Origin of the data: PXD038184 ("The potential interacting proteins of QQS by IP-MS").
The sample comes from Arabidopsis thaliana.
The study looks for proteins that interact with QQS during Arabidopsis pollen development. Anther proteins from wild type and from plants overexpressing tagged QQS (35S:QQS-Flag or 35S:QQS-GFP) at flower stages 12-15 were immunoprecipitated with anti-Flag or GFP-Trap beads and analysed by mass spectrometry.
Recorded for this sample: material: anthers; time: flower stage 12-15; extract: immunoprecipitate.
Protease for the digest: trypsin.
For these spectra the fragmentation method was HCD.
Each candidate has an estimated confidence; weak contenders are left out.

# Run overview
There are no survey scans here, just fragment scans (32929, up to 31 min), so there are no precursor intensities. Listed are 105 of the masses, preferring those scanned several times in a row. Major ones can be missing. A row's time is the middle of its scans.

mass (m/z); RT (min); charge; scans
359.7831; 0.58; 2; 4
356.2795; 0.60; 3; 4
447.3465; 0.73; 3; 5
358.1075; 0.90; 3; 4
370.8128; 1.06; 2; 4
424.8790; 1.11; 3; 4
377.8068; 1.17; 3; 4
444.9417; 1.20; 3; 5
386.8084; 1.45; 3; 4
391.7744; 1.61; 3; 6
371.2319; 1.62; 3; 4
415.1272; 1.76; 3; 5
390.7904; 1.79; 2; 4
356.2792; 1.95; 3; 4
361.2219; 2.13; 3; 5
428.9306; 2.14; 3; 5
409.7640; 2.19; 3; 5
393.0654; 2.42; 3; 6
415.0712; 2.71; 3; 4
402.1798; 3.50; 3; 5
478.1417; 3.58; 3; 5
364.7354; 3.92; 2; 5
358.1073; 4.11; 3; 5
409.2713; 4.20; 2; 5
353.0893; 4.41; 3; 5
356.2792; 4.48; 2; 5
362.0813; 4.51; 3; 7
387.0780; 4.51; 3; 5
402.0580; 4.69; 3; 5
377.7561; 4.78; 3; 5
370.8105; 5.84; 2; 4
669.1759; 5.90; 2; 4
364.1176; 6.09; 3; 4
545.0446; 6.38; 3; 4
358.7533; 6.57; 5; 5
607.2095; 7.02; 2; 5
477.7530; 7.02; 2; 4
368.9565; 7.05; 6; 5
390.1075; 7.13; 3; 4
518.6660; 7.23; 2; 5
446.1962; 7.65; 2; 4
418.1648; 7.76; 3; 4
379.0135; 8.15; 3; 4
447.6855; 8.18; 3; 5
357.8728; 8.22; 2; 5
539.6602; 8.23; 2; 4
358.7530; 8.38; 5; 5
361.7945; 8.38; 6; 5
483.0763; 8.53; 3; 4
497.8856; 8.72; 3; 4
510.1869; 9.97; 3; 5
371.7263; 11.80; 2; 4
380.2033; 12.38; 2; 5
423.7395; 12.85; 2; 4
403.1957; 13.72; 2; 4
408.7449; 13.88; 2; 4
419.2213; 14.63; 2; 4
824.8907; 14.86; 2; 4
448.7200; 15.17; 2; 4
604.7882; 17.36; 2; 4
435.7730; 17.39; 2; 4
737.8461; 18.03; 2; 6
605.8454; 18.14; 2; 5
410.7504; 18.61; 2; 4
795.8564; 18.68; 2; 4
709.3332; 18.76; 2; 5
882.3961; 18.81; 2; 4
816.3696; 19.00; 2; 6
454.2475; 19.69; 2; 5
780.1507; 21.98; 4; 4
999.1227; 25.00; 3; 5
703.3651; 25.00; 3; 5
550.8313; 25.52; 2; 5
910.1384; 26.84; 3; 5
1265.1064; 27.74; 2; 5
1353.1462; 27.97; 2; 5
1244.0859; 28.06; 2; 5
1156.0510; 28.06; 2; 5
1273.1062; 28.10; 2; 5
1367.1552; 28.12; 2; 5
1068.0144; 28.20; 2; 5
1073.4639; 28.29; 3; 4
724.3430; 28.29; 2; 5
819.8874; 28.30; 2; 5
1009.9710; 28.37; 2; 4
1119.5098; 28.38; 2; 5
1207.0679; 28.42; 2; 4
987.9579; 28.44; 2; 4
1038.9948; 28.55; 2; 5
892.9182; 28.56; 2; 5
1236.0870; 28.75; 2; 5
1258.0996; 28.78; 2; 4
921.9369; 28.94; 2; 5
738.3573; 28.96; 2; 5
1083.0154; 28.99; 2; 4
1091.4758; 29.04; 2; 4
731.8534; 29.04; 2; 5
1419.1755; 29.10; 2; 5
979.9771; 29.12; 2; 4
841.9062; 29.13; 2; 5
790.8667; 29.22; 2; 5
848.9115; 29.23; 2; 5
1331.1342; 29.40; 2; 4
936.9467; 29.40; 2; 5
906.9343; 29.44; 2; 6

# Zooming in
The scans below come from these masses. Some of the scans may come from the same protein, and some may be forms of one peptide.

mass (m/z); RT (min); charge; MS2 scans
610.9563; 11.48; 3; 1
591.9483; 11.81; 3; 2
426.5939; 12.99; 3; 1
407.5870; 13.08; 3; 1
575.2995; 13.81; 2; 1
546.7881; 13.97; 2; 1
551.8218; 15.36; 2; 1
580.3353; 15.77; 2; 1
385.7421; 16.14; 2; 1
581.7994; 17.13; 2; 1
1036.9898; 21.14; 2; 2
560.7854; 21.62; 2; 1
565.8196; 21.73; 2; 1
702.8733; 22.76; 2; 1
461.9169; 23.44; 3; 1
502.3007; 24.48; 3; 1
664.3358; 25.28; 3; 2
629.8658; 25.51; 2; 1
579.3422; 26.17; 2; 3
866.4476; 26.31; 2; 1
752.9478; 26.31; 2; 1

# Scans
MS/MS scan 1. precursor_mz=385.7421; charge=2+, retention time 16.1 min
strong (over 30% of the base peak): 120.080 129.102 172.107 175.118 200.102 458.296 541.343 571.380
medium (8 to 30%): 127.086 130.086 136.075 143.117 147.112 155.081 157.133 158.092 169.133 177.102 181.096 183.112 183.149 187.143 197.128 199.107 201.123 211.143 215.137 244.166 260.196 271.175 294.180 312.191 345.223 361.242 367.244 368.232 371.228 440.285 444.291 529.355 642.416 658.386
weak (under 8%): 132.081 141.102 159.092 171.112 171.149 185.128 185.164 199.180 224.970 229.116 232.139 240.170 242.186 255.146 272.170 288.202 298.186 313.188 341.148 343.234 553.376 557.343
Peak identities: 147.112 y1; 260.196 y2; 361.242 y3; 458.296 y4; 571.380 y5; 642.416 y6; 200.102 b2; 313.188 b3; 129.102 y1-H2O; 130.086 y1-NH3; 242.186 y2-H2O; 343.234 y3-H2O; 440.285 y4-H2O; 172.107 a2; 294.180 int IPT-H2O; 312.191 int IPT
Possible identities: {"(cam)-AAIPTIK": "very likely, 90%"}

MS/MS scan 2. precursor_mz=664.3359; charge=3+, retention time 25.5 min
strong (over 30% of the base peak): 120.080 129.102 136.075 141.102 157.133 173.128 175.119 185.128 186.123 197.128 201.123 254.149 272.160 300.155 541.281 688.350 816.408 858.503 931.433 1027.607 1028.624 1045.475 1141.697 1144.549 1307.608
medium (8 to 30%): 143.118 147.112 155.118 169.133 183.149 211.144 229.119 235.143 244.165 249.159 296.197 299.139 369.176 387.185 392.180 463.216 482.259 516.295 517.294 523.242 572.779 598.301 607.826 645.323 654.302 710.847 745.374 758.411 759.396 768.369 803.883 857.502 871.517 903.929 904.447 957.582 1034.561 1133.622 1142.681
Peak identities: 175.119 y1; 541.281 y4; 598.301 y5; 745.374 y6; 816.408 y7; 931.433 y8; 1045.475 y9; 523.242 y9++; 1144.549 y10; 572.779 y10++; 1307.608 y11; 654.302 y11++; 710.847 y12++; 768.369 y13++; 803.883 y14++; 903.929 y16++; 185.128 b2; 272.160 b3; 254.149 b3-H2O; 157.133 a2; 244.165 a3; 173.128 int SL-CO; 201.123 int SL; 229.119 int DL; 300.155 int LAD; 387.185 int SLAD; 392.180 int DLY; 463.216 int ADLY; 120.080 F immonium; 136.075 Y immonium
Possible identities: {"LASLADLYVNDAFGTAH(cam)R": "toss-up, 60%", "LASLADLYVND(cam)AFGTAHR": "long shot, 10%", "anything else": "long shot, 30%"}
The site of the modification is ambiguous.

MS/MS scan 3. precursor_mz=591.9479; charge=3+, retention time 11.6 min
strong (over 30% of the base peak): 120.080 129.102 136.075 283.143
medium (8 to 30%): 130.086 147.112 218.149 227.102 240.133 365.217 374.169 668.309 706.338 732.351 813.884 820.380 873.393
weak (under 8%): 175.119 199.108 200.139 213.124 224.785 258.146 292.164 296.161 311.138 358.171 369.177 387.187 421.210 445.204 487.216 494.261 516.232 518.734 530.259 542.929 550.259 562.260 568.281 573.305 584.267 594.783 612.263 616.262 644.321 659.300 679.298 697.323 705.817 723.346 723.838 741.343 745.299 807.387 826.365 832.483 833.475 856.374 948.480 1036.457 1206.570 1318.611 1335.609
Peak identities: 147.112 y1; 218.149 y2; 365.217 y3; 494.261 y4; 296.161 y5++; 706.338 y6; 820.380 y7; 948.480 y8; 1206.570 y10; 1335.609 y11; 668.309 y11++; 732.351 y12++; 813.884 y13++; 542.929 y13+++; 311.138 b2; 568.281 b4; 697.323 b5; 826.365 b6; 129.102 y1-H2O; 130.086 y1-NH3; 200.139 y2-H2O; 573.305 y5-H2O; 530.259 y9-H2O++; 594.783 y10-H2O++; 659.300 y11-H2O++; 723.346 y12-H2O++; 723.838 y12-NH3++; 550.259 b4-H2O; 679.298 b5-H2O; 283.143 a2; 199.108 int PE-CO; 227.102 int PE; 240.133 int KE-H2O; 258.146 int KE; 292.164 int YK; 358.171 int KND; 369.177 int KEE-H2O; 374.169 int PEF; 387.187 int KEE; 421.210 int YKE; 445.204 int PEFA; 487.216 int EKND; 516.232 int KEEE; 120.080 F immonium; 136.075 Y immonium
Possible identities: {"FYKEEEKNDPEFAK": "near certain, 99%"}

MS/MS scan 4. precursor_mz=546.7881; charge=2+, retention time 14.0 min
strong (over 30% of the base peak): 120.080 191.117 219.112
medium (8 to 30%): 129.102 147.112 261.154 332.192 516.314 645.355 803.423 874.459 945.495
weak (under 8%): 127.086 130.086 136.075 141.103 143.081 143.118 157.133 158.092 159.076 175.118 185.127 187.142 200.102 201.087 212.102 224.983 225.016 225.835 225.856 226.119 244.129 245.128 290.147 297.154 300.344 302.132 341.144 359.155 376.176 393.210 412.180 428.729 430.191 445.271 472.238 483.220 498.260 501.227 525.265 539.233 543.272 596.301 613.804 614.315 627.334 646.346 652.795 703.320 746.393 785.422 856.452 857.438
Peak identities: 147.112 y1; 261.154 y2; 332.192 y3; 445.271 y4; 516.314 y5; 645.355 y6; 746.393 y7; 803.423 y8; 874.459 y9; 945.495 y10; 219.112 b2; 290.147 b3; 129.102 y1-H2O; 130.086 y1-NH3; 244.129 y2-NH3; 627.334 y6-H2O; 785.422 y8-H2O; 393.210 y8-H2O++; 856.452 y9-H2O; 857.438 y9-NH3; 428.729 y9-H2O++; 191.117 a2; 143.081 int AA; 157.133 int AI-CO; 159.076 int GT; 185.127 int AI; 200.102 int AAG; 201.087 int EA; 302.132 int TEA; 359.155 int AGTE; 120.080 F immonium
Possible identities: {"FAAGTEAIANK": "near certain, 99%"}

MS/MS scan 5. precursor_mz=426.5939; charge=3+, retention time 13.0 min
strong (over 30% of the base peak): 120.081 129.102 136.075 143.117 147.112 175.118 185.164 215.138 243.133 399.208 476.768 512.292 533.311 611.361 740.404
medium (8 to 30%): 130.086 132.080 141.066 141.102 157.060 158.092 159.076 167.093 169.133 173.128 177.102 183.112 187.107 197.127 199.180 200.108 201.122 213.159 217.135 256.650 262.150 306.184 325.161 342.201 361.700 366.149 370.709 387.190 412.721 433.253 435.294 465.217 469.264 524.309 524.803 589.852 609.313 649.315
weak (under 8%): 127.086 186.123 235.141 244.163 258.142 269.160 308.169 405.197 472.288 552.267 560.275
Peak identities: 147.112 y1; 244.163 y2; 433.253 y7++; 476.768 y8++; 533.311 y9++; 589.852 y10++; 213.159 b2; 129.102 y1-H2O; 130.086 y1-NH3; 524.309 y9-H2O++; 524.803 y9-NH3++; 185.164 a2
Possible identities: {"VILSTH(cam)LGRPK": "likely, 70%", "anything else": "long shot, 30%"}

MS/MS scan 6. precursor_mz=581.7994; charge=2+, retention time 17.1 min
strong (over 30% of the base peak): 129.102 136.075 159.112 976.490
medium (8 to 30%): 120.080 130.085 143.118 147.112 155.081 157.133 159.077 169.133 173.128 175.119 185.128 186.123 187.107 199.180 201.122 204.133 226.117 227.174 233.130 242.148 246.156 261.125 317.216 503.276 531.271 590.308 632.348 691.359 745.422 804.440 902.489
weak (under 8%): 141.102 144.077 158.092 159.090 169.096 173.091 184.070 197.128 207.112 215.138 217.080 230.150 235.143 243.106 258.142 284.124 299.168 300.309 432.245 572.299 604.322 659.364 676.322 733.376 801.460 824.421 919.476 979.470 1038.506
Peak identities: 147.112 y1; 432.245 y3; 503.276 y4; 590.308 y5; 691.359 y6; 804.440 y7; 919.476 y8; 976.490 y9; 187.107 b2; 129.102 y1-H2O; 130.085 y1-NH3; 572.299 y5-H2O; 169.096 b2-H2O; 226.117 b3-H2O; 159.112 a2
Possible identities: {"SVGDLTSAD(cam)LK": "toss-up, 50%", "anything else": "toss-up, 50%"}

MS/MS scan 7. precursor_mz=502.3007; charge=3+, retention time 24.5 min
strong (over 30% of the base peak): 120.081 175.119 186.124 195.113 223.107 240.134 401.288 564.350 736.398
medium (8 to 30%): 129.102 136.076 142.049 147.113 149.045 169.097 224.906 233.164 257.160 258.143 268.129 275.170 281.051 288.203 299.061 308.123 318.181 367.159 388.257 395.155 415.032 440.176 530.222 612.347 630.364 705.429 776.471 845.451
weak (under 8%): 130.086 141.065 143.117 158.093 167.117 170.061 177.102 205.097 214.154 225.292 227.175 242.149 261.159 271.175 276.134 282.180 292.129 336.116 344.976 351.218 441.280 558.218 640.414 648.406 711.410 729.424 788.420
Peak identities: 147.113 y1; 275.170 y2; 388.257 y3; 648.406 y5; 705.429 y6; 776.471 y7; 205.097 b1; 318.181 b2; 630.364 b5; 729.424 b6; 129.102 y1-H2O; 130.086 y1-NH3; 257.160 y2-H2O; 258.143 y2-NH3; 612.347 b5-H2O; 711.410 b6-H2O; 177.102 a1; 276.134 int AGF; 120.081 F immonium
Possible identities: {"(cam)-FLKPSVAGFLLQK": "likely, 80%", "anything else": "long shot, 20%"}

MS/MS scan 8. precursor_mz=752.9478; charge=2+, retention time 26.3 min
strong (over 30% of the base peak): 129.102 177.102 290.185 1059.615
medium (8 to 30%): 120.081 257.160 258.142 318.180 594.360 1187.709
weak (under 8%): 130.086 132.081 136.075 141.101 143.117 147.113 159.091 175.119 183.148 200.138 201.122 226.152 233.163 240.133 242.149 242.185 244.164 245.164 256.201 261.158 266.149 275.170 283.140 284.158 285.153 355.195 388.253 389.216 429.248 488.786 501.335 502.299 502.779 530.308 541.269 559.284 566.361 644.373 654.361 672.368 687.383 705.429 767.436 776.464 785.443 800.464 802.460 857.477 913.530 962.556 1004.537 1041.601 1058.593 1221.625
Peak identities: 147.113 y1; 275.170 y2; 388.253 y3; 501.335 y4; 705.429 y6; 776.464 y7; 962.556 y9; 1059.615 y10; 530.308 y10++; 1187.709 y11; 594.360 y11++; 318.180 b2; 800.464 b7; 857.477 b8; 429.248 b8++; 1004.537 b9; 502.779 b9++; 129.102 y1-H2O; 130.086 y1-NH3; 257.160 y2-H2O; 258.142 y2-NH3; 1041.601 y10-H2O; 177.102 a1; 290.185 a2; 226.152 int KP; 233.163 int FL-CO; 242.149 int LQ; 242.185 int LK; 261.158 int FL; 266.149 int PSV-H2O; 284.158 int PSV; 355.195 int PSVA; 389.216 int AGFL; 502.299 int FLLQ; 559.284 int PSVAGF; 120.081 F immonium
Possible identities: {"(cam)-FLKPSVAGFLLQK": "likely, 65%", "anything else": "long shot, 35%"}

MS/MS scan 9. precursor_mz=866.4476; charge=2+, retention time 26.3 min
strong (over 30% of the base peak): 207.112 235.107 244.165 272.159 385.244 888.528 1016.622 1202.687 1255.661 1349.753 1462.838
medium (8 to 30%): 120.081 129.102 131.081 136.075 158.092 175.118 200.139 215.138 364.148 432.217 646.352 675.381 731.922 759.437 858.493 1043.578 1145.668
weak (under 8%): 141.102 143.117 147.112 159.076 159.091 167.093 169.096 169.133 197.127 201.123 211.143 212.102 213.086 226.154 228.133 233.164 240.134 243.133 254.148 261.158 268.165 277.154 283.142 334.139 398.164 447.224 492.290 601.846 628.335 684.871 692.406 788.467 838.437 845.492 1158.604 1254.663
Peak identities: 175.118 y1; 432.217 y4; 646.352 y6; 759.437 y7; 858.493 y8; 1043.578 y10; 1158.604 y11; 1255.661 y12; 628.335 y12++; 684.871 y13++; 235.107 b2; 364.148 b3; 158.092 y1-NH3; 207.112 a2; 254.148 int TIG-H2O; 272.159 int TIG; 385.244 int ITIG; 398.164 int PDGQ; 120.081 F immonium
Possible identities: {"SFELPDGQVITIGAER": "near certain, 99%"}

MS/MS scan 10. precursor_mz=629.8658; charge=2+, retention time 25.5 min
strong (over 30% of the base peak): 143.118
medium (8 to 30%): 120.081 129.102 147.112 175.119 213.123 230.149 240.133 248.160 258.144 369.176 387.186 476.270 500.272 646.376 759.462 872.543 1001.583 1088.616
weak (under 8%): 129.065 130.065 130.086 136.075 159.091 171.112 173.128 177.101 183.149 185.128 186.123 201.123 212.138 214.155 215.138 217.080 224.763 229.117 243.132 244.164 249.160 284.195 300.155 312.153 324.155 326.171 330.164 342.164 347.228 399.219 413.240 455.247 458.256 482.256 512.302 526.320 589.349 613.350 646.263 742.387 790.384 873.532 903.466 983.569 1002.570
Peak identities: 147.112 y1; 248.160 y2; 347.228 y3; 476.270 y4; 589.349 y5; 646.376 y6; 759.462 y7; 872.543 y8; 1001.583 y9; 1088.616 y10; 171.112 b1; 258.144 b2; 387.186 b3; 500.272 b4; 613.350 b5; 129.102 y1-H2O; 130.086 y1-NH3; 458.256 y4-H2O; 983.569 y9-H2O; 240.133 b2-H2O; 369.176 b3-H2O; 482.256 b4-H2O; 143.118 a1; 230.149 a2; 173.128 int VT-CO; 201.123 int VT; 215.138 int EL-CO; 217.080 int SE; 229.117 int EV; 243.132 int EL; 284.195 int LLG; 300.155 int GIE; 312.153 int SEL-H2O; 330.164 int SEL; 399.219 int GIEV; 413.240 int ELLG
Possible identities: {"(cam)-LSELLGIEVTK": "likely, 80%", "anything else": "long shot, 20%"}

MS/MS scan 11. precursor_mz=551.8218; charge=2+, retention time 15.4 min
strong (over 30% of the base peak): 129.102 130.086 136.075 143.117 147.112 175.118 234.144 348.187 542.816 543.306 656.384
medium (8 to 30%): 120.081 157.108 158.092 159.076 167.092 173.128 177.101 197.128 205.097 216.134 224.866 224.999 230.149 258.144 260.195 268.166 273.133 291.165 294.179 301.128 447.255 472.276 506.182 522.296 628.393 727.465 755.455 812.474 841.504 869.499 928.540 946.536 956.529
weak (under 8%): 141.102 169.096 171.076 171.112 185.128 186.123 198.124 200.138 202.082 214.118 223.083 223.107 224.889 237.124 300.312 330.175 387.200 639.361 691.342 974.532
Peak identities: 147.112 y1; 234.144 y2; 291.165 y3; 348.187 y4; 447.255 y5; 946.536 y10; 543.306 b5; 656.384 b6; 755.455 b7; 812.474 b8; 869.499 b9; 956.529 b10; 129.102 y1-H2O; 130.086 y1-NH3; 216.134 y2-H2O; 330.175 y4-H2O; 639.361 b6-NH3; 628.393 a6; 841.504 a9; 928.540 a10; 542.816 precursor-H2O++; 185.128 int AI; 202.082 int GGS; 214.118 int VGG; 387.200 int PFAA; 120.081 F immonium
Possible identities: {"RPFAAIVGGSK": "near certain, 99%"}

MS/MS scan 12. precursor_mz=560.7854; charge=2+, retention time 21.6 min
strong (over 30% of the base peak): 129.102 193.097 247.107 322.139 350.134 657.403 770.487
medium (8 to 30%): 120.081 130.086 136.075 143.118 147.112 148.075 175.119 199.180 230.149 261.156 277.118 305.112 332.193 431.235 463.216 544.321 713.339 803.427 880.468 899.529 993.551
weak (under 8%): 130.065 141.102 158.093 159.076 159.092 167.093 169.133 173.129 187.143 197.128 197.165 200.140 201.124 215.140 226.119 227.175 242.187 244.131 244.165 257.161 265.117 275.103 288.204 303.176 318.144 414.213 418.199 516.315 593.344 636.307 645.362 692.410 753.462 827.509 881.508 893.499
Against scan 4, this peptide measures about 27.99 Da heavier. Recurring here: that scan's y1, y2, y3, y5, y6 and y8. Moved by the same mass: that scan's b2 to 247.107, b3 to 318.144.
Peak identities: 147.112 y1; 261.156 y2; 332.193 y3; 516.315 y5; 645.362 y6; 803.427 y8; 247.107 b2; 318.144 b3; 129.102 y1-H2O; 130.086 y1-NH3; 244.131 y2-NH3; 148.075 a1; 120.081 F immonium
Possible identities: {"(fo)-FAAGTEAIANK": "very likely, 85%", "anything else": "long shot, 15%"}

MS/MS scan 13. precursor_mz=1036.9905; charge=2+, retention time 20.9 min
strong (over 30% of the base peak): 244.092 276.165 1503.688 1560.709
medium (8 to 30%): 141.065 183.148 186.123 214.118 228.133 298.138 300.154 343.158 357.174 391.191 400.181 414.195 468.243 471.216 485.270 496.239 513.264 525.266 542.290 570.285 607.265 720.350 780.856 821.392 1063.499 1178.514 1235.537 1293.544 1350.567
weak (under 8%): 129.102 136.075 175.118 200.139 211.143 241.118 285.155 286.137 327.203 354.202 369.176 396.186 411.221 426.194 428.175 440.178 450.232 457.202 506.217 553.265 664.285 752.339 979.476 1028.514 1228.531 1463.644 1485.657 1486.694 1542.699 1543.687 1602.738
Peak identities: 175.118 y1; 276.165 y2; 391.191 y3; 506.217 y4; 607.265 y5; 720.350 y6; 821.392 y7; 1063.499 y9; 1178.514 y10; 1350.567 y11; 1463.644 y12; 1560.709 y13; 780.856 y13++; 300.154 b3; 414.195 b4; 513.264 b5; 1542.699 y13-H2O; 1543.687 y13-NH3; 396.186 b4-H2O; 496.239 b5-NH3; 1235.537 b11-NH3; 485.270 a5; 183.148 int PL-CO; 186.123 int NV-CO; 200.139 int LN-CO; 211.143 int PL; 214.118 int NV; 228.133 int LN; 286.137 int LD(cam); 327.203 int LNV; 343.158 int DLN
Possible identities: {"ADLNVPLD(cam)DNQTITDDTR": "long shot, 35%", "ADLNVPLDD(cam)NQTITDDTR": "long shot, 30%", "anything else": "long shot, 35%"}
The site of the modification is ambiguous.

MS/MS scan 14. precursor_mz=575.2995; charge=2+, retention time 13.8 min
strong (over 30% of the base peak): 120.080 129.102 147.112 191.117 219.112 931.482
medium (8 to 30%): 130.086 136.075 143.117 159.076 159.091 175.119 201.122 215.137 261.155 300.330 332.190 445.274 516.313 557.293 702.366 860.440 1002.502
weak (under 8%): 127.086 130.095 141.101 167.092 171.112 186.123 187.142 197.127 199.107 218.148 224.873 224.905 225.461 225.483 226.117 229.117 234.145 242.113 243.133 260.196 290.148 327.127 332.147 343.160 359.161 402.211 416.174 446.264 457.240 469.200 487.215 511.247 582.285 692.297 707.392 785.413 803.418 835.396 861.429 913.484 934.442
Against scan 4, the neutral mass is about 57.02 Da heavier. The peaks in common include that scan's b2, b3, y1, y2, y3, y4 and y5. Moved by the same mass: that scan's y6 to 702.366, y7 to 803.418, y8 to 860.440, y9 to 931.482, y10 to 1002.502.
Peak identities: 147.112 y1; 261.155 y2; 332.190 y3; 445.274 y4; 516.313 y5; 702.366 y6; 803.418 y7; 402.211 y7++; 860.440 y8; 931.482 y9; 1002.502 y10; 219.112 b2; 290.148 b3; 129.102 y1-H2O; 130.086 y1-NH3; 785.413 y7-H2O; 457.240 y9-H2O++; 191.117 a2; 159.076 int GT; 416.174 int AGTE(cam); 120.080 F immonium
Possible identities: {"FAAGTE(cam)AIANK": "very likely, 90%"}

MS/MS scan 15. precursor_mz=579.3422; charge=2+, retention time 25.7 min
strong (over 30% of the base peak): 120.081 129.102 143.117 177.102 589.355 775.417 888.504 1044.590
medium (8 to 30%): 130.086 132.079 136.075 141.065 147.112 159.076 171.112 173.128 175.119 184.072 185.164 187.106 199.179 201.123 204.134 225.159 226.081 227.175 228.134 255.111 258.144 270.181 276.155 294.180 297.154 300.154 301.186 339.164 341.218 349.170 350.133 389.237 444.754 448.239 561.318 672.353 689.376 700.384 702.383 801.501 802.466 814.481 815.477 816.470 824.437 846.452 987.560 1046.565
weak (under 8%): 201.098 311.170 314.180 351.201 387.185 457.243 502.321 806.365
Peak identities: 147.112 y1; 276.155 y2; 389.237 y3; 502.321 y4; 589.355 y5; 775.417 y6; 888.504 y7; 444.754 y7++; 987.560 y8; 1044.590 y9; 171.112 b2; 270.181 b3; 129.102 y1-H2O; 130.086 y1-NH3; 258.144 y2-H2O; 143.117 a2; 387.185 int IE(cam)S
Possible identities: {"IGVIE(cam)SLLEK": "very likely, 90%"}

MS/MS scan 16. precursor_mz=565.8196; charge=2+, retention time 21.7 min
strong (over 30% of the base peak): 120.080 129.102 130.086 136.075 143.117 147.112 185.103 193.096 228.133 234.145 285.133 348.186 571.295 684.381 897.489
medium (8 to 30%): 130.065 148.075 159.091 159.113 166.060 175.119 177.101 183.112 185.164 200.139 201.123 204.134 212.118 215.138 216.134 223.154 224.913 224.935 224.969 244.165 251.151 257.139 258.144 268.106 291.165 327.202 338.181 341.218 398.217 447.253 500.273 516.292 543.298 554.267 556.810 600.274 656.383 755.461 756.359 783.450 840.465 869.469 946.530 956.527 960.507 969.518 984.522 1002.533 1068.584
Against scan 11, this peptide measures about 28.00 Da heavier. The peaks in common include that scan's y1, y2, y3, y4, y5 and y10. Moved by the same mass: scan 11's b5 to 571.295, b6 to 684.381, b7 to 783.450, b8 to 840.465, b9 to 897.489.
Peak identities: 147.112 y1; 234.145 y2; 291.165 y3; 348.186 y4; 447.253 y5; 946.530 y10; 185.103 b1; 571.295 b5; 684.381 b6; 783.450 b7; 840.465 b8; 897.489 b9; 984.522 b10; 129.102 y1-H2O; 130.086 y1-NH3; 216.134 y2-H2O; 554.267 b5-NH3; 543.298 a5; 656.383 a6; 956.527 a10; 556.810 precursor-H2O++; 327.202 int IVGG; 341.218 int AIVG; 120.080 F immonium
Possible identities: {"(fo)-RPFAAIVGGSK": "very likely, 85%", "anything else": "long shot, 15%"}

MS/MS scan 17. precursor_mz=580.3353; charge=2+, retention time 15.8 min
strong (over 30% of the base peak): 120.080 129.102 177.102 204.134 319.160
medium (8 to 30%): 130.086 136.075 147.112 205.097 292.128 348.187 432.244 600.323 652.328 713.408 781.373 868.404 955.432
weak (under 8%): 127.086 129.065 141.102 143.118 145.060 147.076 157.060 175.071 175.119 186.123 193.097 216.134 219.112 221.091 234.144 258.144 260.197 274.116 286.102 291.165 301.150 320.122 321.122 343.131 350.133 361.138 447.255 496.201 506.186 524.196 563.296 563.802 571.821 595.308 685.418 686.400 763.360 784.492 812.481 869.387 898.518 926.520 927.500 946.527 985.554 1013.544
Relative to scan 11, the neutral mass is about 57.03 Da heavier. The peaks in common include that scan's y1, y2, y3, y4, y5 and y10. Moved by the same mass: scan 11's b5 to 600.323, b6 to 713.408, b7 to 812.481, b9 to 926.520, b10 to 1013.544.
Peak identities: 147.112 y1; 234.144 y2; 291.165 y3; 348.187 y4; 447.255 y5; 946.527 y10; 600.323 b5; 713.408 b6; 812.481 b7; 926.520 b9; 1013.544 b10; 129.102 y1-H2O; 130.086 y1-NH3; 216.134 y2-H2O; 898.518 a9; 985.554 a10; 571.821 precursor-NH3++; 301.150 int VGGS; 120.080 F immonium
Possible identities: {"(cam)-RPFAAIVGGSK": "likely, 80%", "anything else": "long shot, 20%"}

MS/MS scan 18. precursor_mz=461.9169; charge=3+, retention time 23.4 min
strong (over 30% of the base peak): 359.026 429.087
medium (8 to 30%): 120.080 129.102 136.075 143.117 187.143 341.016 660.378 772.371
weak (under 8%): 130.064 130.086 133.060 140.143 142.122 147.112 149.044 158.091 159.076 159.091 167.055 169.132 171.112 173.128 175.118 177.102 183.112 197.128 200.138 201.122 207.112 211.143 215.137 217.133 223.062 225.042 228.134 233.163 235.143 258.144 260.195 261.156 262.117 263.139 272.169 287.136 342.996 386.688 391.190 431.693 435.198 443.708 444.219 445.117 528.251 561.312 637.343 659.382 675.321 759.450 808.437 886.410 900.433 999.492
Peak identities: 175.118 y1; 391.190 y3; 528.251 y4; 675.321 y5; 772.371 y6; 386.688 y6++; 886.410 y7; 443.708 y7++; 999.492 y8; 171.112 b2; 158.091 y1-NH3; 287.136 y2-NH3; 435.198 y7-NH3++; 143.117 a2; 120.080 F immonium
Possible identities: {"GLLTLNPFHSER": "near certain, 99%"}

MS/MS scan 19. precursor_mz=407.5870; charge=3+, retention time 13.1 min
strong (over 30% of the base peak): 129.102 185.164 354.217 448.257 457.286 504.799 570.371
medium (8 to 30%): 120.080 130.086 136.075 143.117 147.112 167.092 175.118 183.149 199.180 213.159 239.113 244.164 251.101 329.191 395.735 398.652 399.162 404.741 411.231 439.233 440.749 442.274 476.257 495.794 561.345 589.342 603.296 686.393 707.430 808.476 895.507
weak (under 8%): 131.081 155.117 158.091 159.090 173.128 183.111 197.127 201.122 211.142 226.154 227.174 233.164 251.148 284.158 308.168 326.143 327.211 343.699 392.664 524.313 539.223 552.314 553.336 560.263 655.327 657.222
Peak identities: 147.112 y1; 244.164 y2; 457.286 y4; 570.371 y5; 707.430 y6; 354.217 y6++; 808.476 y7; 404.741 y7++; 895.507 y8; 448.257 y8++; 504.799 y9++; 561.345 y10++; 213.159 b2; 129.102 y1-H2O; 130.086 y1-NH3; 226.154 y2-H2O; 395.735 y7-H2O++; 495.794 y9-H2O++; 185.164 a2; 173.128 int LS-CO; 183.111 int LS-H2O; 199.180 int IL-CO; 201.122 int LS; 227.174 int IL; 239.113 int TH; 251.148 int HL; 308.168 int HLG; 326.143 int STH; 327.211 int LGR
Possible identities: {"VILSTHLGRPK": "near certain, 99%"}

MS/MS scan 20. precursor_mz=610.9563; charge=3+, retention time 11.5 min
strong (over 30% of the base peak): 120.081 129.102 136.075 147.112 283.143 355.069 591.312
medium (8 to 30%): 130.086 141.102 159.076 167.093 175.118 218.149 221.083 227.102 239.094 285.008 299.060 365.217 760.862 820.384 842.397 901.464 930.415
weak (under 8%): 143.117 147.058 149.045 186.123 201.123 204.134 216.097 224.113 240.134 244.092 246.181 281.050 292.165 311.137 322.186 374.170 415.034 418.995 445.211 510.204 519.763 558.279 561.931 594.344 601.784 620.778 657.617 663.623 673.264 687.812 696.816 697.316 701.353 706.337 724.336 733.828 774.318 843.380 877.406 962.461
Against scan 3, this peptide measures about 57.03 Da heavier. Recurring here: that scan's b2, b5, y1, y2, y3, y6 and y7. Moved by the same mass, divided by the ion's charge: that scan's y11++ to 696.816, y12++ to 760.862, y13++ to 842.397, y13+++ to 561.931.
Peak identities: 147.112 y1; 218.149 y2; 365.217 y3; 591.312 y5; 706.337 y6; 820.384 y7; 696.816 y11++; 760.862 y12++; 842.397 y13++; 561.931 y13+++; 311.137 b2; 697.316 b5; 620.778 b9++; 733.828 b11++; 129.102 y1-H2O; 130.086 y1-NH3; 201.123 y2-NH3; 687.812 y11-H2O++; 283.143 a2; 227.102 int PE; 292.165 int YK; 374.170 int PEF; 120.081 F immonium; 136.075 Y immonium
Possible identities: {"FYKEEE(cam)KNDPEFAK": "toss-up, 55%", "FYKEEEK(cam)NDPEFAK": "long shot, 5%", "FYKEEEKND(cam)PEFAK": "long shot, 5%", "anything else": "long shot, 35%"}
The site of the modification is ambiguous.

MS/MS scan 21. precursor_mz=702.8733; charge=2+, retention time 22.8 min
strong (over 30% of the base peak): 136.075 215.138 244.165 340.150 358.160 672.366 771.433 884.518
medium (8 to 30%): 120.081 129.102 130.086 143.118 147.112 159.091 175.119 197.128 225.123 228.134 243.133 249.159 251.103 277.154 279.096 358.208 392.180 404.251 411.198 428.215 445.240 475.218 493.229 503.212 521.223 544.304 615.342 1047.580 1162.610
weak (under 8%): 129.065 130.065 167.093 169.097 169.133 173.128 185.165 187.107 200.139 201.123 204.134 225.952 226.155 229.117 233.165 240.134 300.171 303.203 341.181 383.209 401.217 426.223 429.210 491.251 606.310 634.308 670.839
Peak identities: 147.112 y1; 244.165 y2; 358.208 y3; 445.240 y4; 544.304 y5; 615.342 y6; 672.366 y7; 771.433 y8; 884.518 y9; 1047.580 y10; 1162.610 y11; 243.133 b2; 358.160 b3; 521.223 b4; 634.308 b5; 129.102 y1-H2O; 130.086 y1-NH3; 226.155 y2-H2O; 341.181 y3-NH3; 428.215 y4-NH3; 225.123 b2-H2O; 340.150 b3-H2O; 503.212 b4-H2O; 215.138 a2; 493.229 a4; 606.310 a5; 129.065 int GA; 169.097 int VS-H2O; 187.107 int VS; 201.123 int LD-CO; 228.134 int VGA; 229.117 int LD; 249.159 int YL-CO; 251.103 int DY-CO; 277.154 int YL; 279.096 int DY; 392.180 int LDY; 491.251 int DYLV; 136.075 Y immonium
Possible identities: {"ELDYLVGAVSNPK": "near certain, 99%"}

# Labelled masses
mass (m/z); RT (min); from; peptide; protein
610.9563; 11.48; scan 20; FYKEEE(cam)KNDPEFAK (uncertain); PGK1, if the peptide is right
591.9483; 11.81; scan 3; FYKEEEKNDPEFAK; PGK1
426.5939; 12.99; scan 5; VILSTH(cam)LGRPK (uncertain); PGK1 (or a close relative), if the peptide is right
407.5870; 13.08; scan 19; VILSTHLGRPK; PGK1 (or a close relative)
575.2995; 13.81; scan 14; FAAGTE(cam)AIANK; PGK1
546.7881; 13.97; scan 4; FAAGTEAIANK; PGK1
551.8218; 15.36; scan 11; RPFAAIVGGSK; PGK1 (or a close relative)
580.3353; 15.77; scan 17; (cam)-RPFAAIVGGSK (uncertain); PGK1 (or a close relative), if the peptide is right
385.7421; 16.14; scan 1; (cam)-AAIPTIK; PGK1 (or a close relative)
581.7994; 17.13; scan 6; SVGDLTSAD(cam)LK (only a guess); PGK1, if the peptide is right
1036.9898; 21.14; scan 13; ADLNVPLD(cam)DNQTITDDTR (only a guess); PGK1, if the peptide is right
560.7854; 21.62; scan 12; (fo)-FAAGTEAIANK; PGK1
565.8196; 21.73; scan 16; (fo)-RPFAAIVGGSK; PGK1 (or a close relative)
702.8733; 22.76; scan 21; ELDYLVGAVSNPK; PGK1 (or a close relative)
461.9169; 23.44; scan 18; GLLTLNPFHSER; RPN1B
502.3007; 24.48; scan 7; (cam)-FLKPSVAGFLLQK (uncertain); PGK1 (or a close relative), if the peptide is right
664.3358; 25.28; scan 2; LASLADLYVNDAFGTAH(cam)R (uncertain); PGK1 (or a close relative), if the peptide is right
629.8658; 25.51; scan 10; (cam)-LSELLGIEVTK (uncertain); PGK1, if the peptide is right
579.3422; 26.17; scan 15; IGVIE(cam)SLLEK; PGK1 (or a close relative)
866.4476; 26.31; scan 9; SFELPDGQVITIGAER; ACT12 (or a close relative)
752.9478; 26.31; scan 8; (cam)-FLKPSVAGFLLQK (uncertain); PGK1 (or a close relative), if the peptide is right

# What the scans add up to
- Scans 1, 3, 4, 11, 12, 14, 15, 16, 19 and 21: 7 peptides of Phosphoglycerate kinase 1, chloroplastic (PGK1, Q9LD57). These scans cover residues 119-125, 134-144, 198-211, 254-277, 282-291 and 407-417 of its 481 residues. 5 of the peptides could also come from a close relative. Scans 2, 5, 6, 7, 8, 10, 13, 17 and 20 may belong here too.